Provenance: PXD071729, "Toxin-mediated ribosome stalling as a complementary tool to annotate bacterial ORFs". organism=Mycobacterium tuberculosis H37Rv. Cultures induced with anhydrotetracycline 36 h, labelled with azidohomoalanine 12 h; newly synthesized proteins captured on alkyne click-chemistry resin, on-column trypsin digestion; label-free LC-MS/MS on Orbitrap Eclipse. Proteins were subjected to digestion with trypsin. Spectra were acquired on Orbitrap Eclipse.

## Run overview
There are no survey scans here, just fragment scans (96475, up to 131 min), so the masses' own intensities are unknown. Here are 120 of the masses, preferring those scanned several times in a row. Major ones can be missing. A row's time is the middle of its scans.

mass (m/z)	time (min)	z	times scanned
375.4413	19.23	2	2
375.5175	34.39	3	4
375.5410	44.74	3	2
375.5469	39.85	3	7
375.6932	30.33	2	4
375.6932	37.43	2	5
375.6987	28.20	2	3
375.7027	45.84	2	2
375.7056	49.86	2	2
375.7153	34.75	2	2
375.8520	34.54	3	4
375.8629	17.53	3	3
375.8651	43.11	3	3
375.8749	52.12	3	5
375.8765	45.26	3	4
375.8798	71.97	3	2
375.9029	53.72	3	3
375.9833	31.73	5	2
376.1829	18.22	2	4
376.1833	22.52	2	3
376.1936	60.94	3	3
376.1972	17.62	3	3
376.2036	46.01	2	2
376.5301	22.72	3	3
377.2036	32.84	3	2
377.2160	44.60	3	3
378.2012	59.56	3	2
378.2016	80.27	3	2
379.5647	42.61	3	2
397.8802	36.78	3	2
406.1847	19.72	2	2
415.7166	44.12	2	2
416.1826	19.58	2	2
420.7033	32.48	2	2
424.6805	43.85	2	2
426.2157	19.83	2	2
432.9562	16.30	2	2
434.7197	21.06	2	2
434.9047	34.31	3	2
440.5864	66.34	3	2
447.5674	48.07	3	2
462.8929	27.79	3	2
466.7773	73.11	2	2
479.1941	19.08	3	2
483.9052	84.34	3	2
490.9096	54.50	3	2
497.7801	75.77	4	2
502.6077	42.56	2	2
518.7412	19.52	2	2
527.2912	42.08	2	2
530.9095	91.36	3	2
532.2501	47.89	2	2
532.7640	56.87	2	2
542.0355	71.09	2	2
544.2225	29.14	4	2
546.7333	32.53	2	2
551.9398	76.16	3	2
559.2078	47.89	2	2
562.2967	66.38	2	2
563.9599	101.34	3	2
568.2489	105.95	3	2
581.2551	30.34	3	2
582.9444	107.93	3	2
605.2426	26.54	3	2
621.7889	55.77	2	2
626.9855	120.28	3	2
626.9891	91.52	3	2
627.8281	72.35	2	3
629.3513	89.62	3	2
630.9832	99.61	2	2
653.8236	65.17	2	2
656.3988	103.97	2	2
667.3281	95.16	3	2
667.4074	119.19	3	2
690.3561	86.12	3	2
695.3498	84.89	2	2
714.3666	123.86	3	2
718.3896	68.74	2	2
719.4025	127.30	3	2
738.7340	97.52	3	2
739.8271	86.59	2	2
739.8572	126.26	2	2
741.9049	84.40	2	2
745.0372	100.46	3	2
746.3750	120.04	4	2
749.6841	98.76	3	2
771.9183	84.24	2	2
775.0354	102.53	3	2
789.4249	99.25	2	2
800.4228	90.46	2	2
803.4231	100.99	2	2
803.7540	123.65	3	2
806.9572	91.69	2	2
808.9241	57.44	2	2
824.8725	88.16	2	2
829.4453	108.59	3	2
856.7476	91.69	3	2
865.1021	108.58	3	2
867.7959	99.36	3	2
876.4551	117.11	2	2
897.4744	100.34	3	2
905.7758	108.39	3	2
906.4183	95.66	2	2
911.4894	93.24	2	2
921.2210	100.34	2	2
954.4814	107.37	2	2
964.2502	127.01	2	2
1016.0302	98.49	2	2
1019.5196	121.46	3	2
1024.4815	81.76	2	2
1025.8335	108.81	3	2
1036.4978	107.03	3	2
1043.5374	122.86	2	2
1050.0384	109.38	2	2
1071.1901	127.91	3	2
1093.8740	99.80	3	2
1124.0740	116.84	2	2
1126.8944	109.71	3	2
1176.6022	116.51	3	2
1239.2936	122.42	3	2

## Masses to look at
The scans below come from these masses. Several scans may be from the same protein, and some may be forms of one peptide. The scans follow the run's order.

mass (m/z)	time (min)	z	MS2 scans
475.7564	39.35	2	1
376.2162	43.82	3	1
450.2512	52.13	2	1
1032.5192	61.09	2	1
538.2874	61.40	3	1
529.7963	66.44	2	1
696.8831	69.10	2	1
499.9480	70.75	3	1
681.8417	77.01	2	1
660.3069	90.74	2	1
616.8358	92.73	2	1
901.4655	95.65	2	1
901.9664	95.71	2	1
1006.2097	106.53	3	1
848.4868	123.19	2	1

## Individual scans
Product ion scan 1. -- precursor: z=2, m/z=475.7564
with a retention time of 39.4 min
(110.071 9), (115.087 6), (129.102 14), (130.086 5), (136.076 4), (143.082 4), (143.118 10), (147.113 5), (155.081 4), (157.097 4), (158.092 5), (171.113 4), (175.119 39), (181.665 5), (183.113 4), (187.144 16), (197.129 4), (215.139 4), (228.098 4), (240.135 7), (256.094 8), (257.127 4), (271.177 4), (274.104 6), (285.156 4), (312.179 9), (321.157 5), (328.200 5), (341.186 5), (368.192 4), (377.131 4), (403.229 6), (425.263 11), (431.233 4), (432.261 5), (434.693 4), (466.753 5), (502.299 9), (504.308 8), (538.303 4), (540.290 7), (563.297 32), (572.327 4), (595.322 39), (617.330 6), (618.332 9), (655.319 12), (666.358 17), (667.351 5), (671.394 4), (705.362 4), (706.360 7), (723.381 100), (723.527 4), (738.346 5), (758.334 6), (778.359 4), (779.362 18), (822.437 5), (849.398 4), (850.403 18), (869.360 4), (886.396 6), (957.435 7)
Call: AGVGAGTVYR (confidence 0.99)
Assignments:
ion	m/z
y1	175.12
y4	538.30
y5	595.32
y6	666.36
y7	723.38
b4	285.16
y1-NH3	158.09
y2-NH3	321.16
y7-H2O	705.36
y7-NH3	706.36
y9-H2O^2	431.23
precursor-H2O^2	466.75
GV-CO internal	129.10
GV internal	157.10
imm Y	136.08

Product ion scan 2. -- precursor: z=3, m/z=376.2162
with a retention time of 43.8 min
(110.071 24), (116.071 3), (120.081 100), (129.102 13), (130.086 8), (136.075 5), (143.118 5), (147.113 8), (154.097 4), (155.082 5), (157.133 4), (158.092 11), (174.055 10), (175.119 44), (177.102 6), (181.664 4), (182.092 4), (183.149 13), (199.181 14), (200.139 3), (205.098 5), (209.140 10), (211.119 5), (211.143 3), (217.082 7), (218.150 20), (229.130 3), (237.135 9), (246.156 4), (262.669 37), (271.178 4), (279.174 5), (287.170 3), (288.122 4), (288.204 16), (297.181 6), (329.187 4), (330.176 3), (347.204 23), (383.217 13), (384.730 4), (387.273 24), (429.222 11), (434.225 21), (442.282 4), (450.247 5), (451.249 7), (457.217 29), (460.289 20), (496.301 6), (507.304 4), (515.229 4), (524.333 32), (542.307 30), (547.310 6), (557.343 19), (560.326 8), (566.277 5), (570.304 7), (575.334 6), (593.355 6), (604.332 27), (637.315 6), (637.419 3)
Call: ARDGGIPLTAR (confidence 0.99)
Assignments:
ion	m/z
y1	175.12
y2	246.16
y3	347.20
y4	460.29
y5	557.34
y5^2	279.17
y9^2	450.25
b5	457.22
b6	570.30
y1-NH3	158.09
y2-NH3	229.13
y3-NH3	330.18
y4-H2O	442.28
b2-NH3	211.12
a5	429.22
a6	542.31

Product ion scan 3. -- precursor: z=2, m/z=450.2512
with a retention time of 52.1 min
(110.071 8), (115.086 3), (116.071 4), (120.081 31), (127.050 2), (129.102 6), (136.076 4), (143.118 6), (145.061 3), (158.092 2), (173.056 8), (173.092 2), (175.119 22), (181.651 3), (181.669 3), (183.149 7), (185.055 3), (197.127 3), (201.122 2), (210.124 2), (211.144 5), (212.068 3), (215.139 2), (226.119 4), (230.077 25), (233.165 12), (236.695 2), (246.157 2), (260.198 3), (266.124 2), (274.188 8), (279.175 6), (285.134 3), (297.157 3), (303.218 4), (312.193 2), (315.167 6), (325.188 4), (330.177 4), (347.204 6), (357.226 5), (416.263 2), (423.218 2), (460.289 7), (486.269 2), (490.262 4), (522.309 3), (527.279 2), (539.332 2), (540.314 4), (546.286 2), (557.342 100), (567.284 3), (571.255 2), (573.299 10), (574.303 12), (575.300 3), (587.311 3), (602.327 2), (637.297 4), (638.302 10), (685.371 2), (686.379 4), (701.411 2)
Compared with scan 2, the neutral mass is about 227.14 Da lighter. The peaks in common include scan 2's y1, y2, y3, y4, y5 and y5^2. Moved by the same mass: that scan's b5 to 230.08 (b3 here).
Call: DGGIPLTAR (confidence 0.99)
Assignments:
ion	m/z
y1	175.12
y2	246.16
y3	347.20
y4	460.29
y5	557.34
y5^2	279.18
b2	173.06
b3	230.08
y1-NH3	158.09
y3-NH3	330.18
y5-H2O	539.33
y5-NH3	540.31
b3-H2O	212.07
a2	145.06
TA internal	173.09
IP-CO internal	183.15
LT-H2O internal	197.13
IP internal	211.14
LT internal	215.14
PLT internal	312.19
GGIP internal	325.19

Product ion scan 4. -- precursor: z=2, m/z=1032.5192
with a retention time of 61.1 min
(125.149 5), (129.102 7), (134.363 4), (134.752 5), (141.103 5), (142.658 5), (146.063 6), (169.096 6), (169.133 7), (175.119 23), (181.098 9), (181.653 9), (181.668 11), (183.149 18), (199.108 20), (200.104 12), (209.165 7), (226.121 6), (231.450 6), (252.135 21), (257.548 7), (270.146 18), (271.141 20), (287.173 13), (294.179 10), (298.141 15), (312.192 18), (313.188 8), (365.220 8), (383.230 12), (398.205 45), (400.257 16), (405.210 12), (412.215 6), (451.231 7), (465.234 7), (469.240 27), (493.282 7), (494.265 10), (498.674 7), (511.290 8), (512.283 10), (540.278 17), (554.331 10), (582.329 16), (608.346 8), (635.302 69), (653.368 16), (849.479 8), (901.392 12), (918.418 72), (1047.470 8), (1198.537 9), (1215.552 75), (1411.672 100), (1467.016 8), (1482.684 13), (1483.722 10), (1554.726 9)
Call: LPTAQAAPVPAEPADTETER (confidence 0.99)
Assignments:
ion	m/z
y1	175.12
y3	405.21
y5	635.30
y8	918.42
y9	1047.47
y11	1215.55
y13	1411.67
b3	312.19
b4	383.23
b5	511.29
b6	582.33
b7	653.37
b9	849.48
y8-NH3	901.39
y11-NH3	1198.54
b3-H2O	294.18
b4-H2O	365.22
b5-H2O	493.28
b5-NH3	494.27
a2	183.15
a6	554.33
AP-CO internal	141.10
AP internal	169.10
PT-H2O internal	181.10
PT internal	199.11
AQ internal	200.10
PTA-H2O internal	252.14
PTA internal	270.15
AQA internal	271.14
PAE internal	298.14
PTAQ internal	398.21
PTAQA internal	469.24
PTAQAA internal	540.28

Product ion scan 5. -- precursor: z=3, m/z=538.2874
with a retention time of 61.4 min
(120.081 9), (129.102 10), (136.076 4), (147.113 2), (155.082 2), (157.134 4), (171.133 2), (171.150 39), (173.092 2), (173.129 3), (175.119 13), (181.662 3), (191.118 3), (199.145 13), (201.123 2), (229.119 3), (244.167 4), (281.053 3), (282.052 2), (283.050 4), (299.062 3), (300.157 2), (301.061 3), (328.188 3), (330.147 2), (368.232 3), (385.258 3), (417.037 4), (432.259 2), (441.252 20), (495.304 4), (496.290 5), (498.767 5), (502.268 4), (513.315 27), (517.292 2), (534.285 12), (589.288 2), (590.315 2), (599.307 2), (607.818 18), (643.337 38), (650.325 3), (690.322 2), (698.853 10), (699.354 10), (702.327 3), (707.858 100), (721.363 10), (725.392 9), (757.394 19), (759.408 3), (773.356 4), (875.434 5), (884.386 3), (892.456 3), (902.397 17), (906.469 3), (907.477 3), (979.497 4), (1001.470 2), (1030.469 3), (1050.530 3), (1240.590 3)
Call: VVEAFADRPDQPLR (confidence 0.99)
Assignments:
ion	m/z
y1	175.12
y3	385.26
y4	513.32
y6	725.39
y7^2	441.25
y8^2	498.77
y9^2	534.29
y10^2	607.82
y11^2	643.34
y12^2	707.86
y13^2	757.39
b2	199.15
b3	328.19
y3-NH3	368.23
y4-H2O	495.30
y4-NH3	496.29
y8-NH3	979.50
y9-NH3	1050.53
y10-NH3^2	599.31
y12-H2O^2	698.85
a2	171.15
VE-CO internal	201.12
VE internal	229.12
VEA internal	300.16
imm F	120.08
y12-H2O^2 13C	699.35

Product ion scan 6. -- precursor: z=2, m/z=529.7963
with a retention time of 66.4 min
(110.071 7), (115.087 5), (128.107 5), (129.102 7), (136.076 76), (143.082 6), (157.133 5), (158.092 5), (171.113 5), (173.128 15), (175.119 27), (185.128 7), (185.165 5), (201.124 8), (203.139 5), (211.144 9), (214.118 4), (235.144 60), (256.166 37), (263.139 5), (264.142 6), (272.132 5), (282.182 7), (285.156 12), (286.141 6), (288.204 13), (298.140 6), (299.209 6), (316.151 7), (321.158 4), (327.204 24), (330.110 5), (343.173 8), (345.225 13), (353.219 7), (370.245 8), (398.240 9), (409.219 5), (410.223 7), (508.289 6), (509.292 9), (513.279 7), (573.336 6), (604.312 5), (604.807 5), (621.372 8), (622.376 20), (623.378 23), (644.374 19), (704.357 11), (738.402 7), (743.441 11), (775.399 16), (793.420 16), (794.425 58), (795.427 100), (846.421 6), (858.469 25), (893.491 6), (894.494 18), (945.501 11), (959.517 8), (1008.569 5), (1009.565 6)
Call: VTDVALDGLR (confidence 0.99)
Assignments:
ion	m/z
y1	175.12
y2	288.20
y3	345.23
y5	573.34
y6	644.37
y7	743.44
y8	858.47
y9	959.52
b2	201.12
b3	316.15
y1-NH3	158.09
b3-H2O	298.14
a2	173.13
Likely co-fragmented peptide: YVGDLVAYR, charge 2, m/z 528.28; its peaks: b2 263.14, y3 409.22, y4 508.29, y5 621.37, y7 793.42

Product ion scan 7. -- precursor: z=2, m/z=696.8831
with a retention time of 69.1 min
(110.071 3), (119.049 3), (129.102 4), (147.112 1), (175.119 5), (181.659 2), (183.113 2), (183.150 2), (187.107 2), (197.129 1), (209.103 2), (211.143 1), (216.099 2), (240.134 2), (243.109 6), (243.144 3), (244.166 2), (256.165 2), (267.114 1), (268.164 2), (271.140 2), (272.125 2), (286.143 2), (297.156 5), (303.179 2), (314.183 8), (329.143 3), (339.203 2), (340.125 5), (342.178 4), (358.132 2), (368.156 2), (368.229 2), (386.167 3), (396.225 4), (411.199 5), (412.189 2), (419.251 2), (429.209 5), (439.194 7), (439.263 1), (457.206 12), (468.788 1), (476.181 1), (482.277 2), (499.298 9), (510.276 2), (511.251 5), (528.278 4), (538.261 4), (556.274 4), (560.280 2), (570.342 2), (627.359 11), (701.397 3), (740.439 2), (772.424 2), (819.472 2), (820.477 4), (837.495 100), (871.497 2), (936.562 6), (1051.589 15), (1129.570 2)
Call: AGGGVDVPIGAPVAGR (confidence 0.99)
Assignments:
ion	m/z
y1	175.12
y3	303.18
y5	499.30
y6	570.34
y7	627.36
y8	740.44
y9	837.50
y9^2	419.25
y10	936.56
y10^2	468.79
y11	1051.59
b4	243.11
b5	342.18
b6	457.21
b7	556.27
y5-NH3	482.28
y9-NH3	820.48
b6-H2O	439.19
b7-H2O	538.26
a5	314.18
a6	429.21
a7	528.28
PI-CO internal	183.15
VP internal	197.13
PI internal	211.14
PIG internal	268.16
GGGV internal	271.14
GVD internal	272.13
GGVD internal	329.14
PIGA internal	339.20

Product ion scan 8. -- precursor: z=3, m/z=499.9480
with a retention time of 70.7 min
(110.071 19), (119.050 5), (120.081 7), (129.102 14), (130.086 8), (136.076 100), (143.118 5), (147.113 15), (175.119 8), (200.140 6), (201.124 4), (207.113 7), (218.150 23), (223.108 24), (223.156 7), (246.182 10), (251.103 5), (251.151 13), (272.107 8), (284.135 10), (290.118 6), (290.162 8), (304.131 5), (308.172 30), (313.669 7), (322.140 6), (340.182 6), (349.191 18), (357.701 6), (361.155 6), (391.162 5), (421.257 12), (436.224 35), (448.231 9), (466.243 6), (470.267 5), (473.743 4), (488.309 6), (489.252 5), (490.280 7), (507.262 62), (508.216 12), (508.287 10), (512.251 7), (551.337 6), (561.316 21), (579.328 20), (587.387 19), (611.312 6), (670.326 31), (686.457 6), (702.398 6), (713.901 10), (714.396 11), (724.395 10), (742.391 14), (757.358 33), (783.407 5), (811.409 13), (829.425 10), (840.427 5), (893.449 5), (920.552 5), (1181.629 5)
Call: AGTVRPDVDVLEVK (confidence 0.90)
Assignments:
ion	m/z
y1	147.11
y2	246.18
y4	488.31
y5	587.39
y6	702.40
y13^2	713.90
b7^2	349.19
y1-H2O	129.10
y1-NH3	130.09
b7-H2O^2	340.18
b9-H2O	893.45
y13^2 13C	714.40
Likely co-fragmented peptide: GIHISAYSYASMAK, charge 3, m/z 500.25; its peaks: y2 218.15, b3 308.17, b4 421.26, y4 436.22, y5 507.26, b5 508.29, b6 579.33, y6 670.33, b7 742.39, y7 757.36, b8 829.43

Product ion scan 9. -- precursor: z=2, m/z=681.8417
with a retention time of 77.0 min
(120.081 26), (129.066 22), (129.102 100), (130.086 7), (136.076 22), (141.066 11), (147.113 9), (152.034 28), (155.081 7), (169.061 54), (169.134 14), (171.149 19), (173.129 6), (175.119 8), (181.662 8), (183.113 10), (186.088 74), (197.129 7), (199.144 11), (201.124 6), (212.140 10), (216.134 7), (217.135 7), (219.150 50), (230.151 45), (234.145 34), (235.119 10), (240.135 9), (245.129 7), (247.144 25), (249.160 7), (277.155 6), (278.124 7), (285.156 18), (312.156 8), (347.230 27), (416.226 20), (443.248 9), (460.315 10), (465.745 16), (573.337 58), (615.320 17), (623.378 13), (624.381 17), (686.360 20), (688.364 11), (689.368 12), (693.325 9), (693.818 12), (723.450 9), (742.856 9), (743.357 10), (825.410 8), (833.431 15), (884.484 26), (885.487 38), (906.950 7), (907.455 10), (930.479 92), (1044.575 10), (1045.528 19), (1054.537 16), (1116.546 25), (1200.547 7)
Call: FVADPFAAQPGSR (confidence 0.99)
Assignments:
ion	m/z
y1	175.12
y4	416.23
y6	615.32
y7	686.36
y8	833.43
y9	930.48
y9^2	465.75
y11	1116.55
b2	247.14
a2	219.15
imm F	120.08

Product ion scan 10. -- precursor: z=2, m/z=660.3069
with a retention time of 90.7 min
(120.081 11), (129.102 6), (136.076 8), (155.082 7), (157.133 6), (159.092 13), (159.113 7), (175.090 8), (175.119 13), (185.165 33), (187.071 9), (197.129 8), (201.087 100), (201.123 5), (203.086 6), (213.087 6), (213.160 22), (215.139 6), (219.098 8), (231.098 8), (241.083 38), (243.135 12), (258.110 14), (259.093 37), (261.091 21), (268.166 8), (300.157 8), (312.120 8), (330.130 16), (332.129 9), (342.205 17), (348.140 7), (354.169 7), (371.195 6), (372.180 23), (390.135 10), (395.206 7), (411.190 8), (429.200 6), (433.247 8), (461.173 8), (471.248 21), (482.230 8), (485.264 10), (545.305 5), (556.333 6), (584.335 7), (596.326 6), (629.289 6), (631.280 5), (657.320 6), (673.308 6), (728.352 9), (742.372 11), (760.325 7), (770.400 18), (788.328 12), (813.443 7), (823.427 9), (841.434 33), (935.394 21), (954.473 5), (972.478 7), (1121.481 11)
Call: VLEELGEAMEEA (confidence 0.99)
Assignments:
ion	m/z
y2	219.10
y3	348.14
b2	213.16
b3	342.21
b4	471.25
b5	584.34
b7	770.40
b8	841.43
b9	972.48
y2-H2O	201.09
y3-H2O	330.13
y4-H2O	461.17
b8-H2O	823.43
b9-H2O	954.47
a2	185.17
a5	556.33
a8	813.44
GEA internal	258.11
ELG internal	300.16
EAM internal	332.13
LEE-H2O internal	354.17
LGEA internal	371.20
LEE internal	372.18
MEE internal	390.14
EELG internal	429.20
LEEL internal	485.26

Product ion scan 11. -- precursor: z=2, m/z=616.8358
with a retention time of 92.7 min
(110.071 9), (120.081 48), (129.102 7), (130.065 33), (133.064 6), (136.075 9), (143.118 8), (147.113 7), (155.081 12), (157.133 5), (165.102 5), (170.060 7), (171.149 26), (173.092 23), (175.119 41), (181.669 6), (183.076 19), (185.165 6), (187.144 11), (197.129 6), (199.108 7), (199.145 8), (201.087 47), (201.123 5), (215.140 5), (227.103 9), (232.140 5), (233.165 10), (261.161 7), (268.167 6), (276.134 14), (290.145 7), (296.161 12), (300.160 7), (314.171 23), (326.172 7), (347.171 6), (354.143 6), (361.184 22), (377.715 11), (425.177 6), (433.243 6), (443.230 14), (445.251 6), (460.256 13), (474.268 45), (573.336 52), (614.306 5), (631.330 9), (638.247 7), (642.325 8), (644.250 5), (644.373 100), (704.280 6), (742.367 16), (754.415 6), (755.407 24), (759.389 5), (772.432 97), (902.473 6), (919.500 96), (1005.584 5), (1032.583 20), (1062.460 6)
Call: EALFQAVIADR (confidence 0.99)
Assignments:
ion	m/z
y1	175.12
y2	290.15
y3	361.18
y4	474.27
y5	573.34
y6	644.37
y7	772.43
y8	919.50
y8^2	460.26
y9	1032.58
b2	201.09
b3	314.17
y7-H2O	754.42
y7-NH3	755.41
y7-H2O^2	377.72
y8-NH3	902.47
b2-H2O	183.08
b3-H2O	296.16
b4-H2O	443.23
b6-H2O	642.33
a2	173.09
LF-CO internal	233.17
LF internal	261.16
FQ internal	276.13
FQA internal	347.17
imm F	120.08

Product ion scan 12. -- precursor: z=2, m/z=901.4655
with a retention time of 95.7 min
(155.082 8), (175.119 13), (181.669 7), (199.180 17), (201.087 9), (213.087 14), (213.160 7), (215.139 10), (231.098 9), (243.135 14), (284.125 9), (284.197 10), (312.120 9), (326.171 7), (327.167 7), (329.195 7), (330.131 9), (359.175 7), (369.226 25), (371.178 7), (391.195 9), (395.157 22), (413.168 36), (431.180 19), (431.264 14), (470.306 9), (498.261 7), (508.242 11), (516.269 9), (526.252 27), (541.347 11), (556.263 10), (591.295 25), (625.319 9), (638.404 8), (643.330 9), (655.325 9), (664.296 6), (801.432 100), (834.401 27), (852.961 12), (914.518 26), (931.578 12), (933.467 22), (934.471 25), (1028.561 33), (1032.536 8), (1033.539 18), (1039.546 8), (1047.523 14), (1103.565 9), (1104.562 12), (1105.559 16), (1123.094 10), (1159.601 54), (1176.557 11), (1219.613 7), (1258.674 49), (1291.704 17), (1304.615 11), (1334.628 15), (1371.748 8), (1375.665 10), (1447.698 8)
Call: EAETIVMNLPIC(cam)GQVK (confidence 0.99)
Assignments:
ion	m/z
y4	431.26
y5	591.30
y7	801.43
y8	914.52
y9	1028.56
y10	1159.60
y11	1258.67
y12	1371.75
b2	201.09
b3	330.13
b4	431.18
b6	643.33
b3-H2O	312.12
b4-H2O	413.17
b5-H2O	526.25
b6-H2O	625.32
ET-H2O internal	213.09
IV internal	213.16
TI internal	215.14
ET internal	231.10
MNL internal	359.18
PIC(cam) internal	371.18
PIC(cam)GQV internal	655.33
Likely co-fragmented peptide: LIAGLDDAVVGLSADESR, charge 2, m/z 900.97; its peaks: y1 175.12, y3 391.20, y6 664.30, y8 834.40, y9 933.47, y10 1032.54

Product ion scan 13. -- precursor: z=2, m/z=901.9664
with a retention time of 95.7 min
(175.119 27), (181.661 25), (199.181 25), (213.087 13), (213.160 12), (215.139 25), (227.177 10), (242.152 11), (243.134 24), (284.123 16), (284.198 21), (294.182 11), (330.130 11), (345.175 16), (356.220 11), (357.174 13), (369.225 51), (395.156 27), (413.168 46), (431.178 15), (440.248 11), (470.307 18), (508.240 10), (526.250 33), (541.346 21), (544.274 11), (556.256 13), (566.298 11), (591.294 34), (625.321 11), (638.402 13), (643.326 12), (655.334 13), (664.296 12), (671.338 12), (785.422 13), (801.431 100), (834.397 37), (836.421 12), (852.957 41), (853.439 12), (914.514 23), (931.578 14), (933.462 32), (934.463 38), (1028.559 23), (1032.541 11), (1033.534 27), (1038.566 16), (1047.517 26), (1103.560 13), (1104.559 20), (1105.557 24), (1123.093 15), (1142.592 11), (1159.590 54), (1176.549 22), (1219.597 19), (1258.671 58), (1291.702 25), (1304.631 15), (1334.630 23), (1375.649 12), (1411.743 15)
Call: EAETIVMNLPIC(cam)GQVK at M+1 (confidence 0.99)
Assignments:
ion	m/z
y5	591.29
y7	801.43
y8	914.51
y9	1028.56
y10	1159.59
y11	1258.67
b3	330.13
b4	431.18
b6	643.33
b4-H2O	413.17
b5-H2O	526.25
b6-H2O	625.32
PIC(cam)GQ internal	556.26

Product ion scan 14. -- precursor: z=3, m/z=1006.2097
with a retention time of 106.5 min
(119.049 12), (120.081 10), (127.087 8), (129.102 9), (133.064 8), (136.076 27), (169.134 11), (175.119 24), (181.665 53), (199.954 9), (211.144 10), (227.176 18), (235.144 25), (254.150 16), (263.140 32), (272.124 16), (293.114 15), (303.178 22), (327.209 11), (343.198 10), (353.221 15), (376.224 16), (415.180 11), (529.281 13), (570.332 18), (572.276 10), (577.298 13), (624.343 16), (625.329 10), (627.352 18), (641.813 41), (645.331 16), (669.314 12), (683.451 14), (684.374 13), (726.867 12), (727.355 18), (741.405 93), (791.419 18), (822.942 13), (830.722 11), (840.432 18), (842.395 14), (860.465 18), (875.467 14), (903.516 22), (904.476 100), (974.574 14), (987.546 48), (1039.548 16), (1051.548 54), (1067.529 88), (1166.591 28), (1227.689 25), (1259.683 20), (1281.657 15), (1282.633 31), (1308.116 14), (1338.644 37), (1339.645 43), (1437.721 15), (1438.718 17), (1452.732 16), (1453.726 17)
Call: VYLLDDALKPVPVGVVGDVYYGGGPAVGAR (confidence 0.90)
Assignments:
ion	m/z
y1	175.12
y3	303.18
y6	570.33
y7	627.35
y8	684.37
y9	741.41
y10	904.48
y11	1067.53
y12	1166.59
y14	1338.64
y15	1437.72
b2	263.14
b3	376.22
b11	1227.69
a2	235.14
LL internal	227.18
PVG internal	254.15
VGD internal	272.12
VPVG internal	353.22
LDDA internal	415.18
imm Y	136.08
y14 13C	1339.65
y15 13C	1438.72

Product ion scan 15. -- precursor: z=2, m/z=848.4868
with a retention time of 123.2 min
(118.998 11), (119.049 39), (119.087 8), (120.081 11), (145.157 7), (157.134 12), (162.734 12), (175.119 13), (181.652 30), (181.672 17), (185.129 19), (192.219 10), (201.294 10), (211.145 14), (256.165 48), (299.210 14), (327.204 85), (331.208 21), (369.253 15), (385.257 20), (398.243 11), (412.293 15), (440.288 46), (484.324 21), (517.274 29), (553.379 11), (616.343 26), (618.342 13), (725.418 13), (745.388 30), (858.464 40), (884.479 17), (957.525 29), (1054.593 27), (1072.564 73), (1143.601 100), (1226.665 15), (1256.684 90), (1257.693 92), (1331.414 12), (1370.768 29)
Call: ALAAILADVLEVGEVGR (confidence 0.99)
Assignments:
ion	m/z
y1	175.12
y3	331.21
y5	517.27
y6	616.34
y7	745.39
y8	858.46
y9	957.53
y10	1072.56
y11	1143.60
y12	1256.68
b2	185.13
b3	256.17
b4	327.20
b5	440.29
b6	553.38
a2	157.13
a4	299.21
a5	412.29
LAAI internal	369.25
y12 13C	1257.69

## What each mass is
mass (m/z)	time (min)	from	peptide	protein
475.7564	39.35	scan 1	AGVGAGTVYR	Possible transcriptional regulatory protein (Possibly TetR-family) (O53612)
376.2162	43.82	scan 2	ARDGGIPLTAR	Peptide synthetase (Q7D791)
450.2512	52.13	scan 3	DGGIPLTAR	Peptide synthetase (Q7D791)
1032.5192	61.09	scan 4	LPTAQAAPVPAEPADTETER	Peptide synthetase (Q7D791)
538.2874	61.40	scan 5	VVEAFADRPDQPLR	Peptide synthetase (Q7D791)
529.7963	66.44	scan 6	VTDVALDGLR	Possible transcriptional regulatory protein (Possibly TetR-family) (O53612)
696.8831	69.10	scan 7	AGGGVDVPIGAPVAGR	Peptide synthetase (Q7D791)
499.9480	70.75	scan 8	AGTVRPDVDVLEVK	Possible transcriptional regulatory protein (Possibly TetR-family) (O53612)
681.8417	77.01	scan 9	FVADPFAAQPGSR	Peptide synthetase (Q7D791)
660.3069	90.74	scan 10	VLEELGEAMEEA	Uncharacterized protein (P96270)
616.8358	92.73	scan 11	EALFQAVIADR	Possible transcriptional regulatory protein (Possibly TetR-family) (O53612)
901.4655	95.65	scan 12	EAETIVMNLPIC(cam)GQVK	Uncharacterized protein (P96270)
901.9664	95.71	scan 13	EAETIVMNLPIC(cam)GQVK at M+1	Uncharacterized protein (P96270)
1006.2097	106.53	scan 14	VYLLDDALKPVPVGVVGDVYYGGGPAVGAR	Peptide synthetase (Q7D791)
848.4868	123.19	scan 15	ALAAILADVLEVGEVGR	Peptide synthetase (Q7D791)

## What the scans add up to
- Scans 1, 6, 8 and 11: 4 peptides of Possible transcriptional regulatory protein (Possibly TetR-family) (Rv0067c, O53612). These scans cover residues 43-52, 58-68, 143-156 and 176-185 of its 189 residues.
- Scans 2, 3, 4, 5, 7, 9, 14 and 15: 8 peptides of Peptide synthetase (MT2448, Q7D791). These scans cover residues 1389-1404, 1550-1563, 1589-1618, 1629-1641, 1666-1702 and 1723-1733 of its 1787 residues.
- Scans 10, 12 and 13: 2 peptides of Uncharacterized protein (Rv0424c, P96270). These scans cover residues 21-36 and 80-91 of its 91 residues.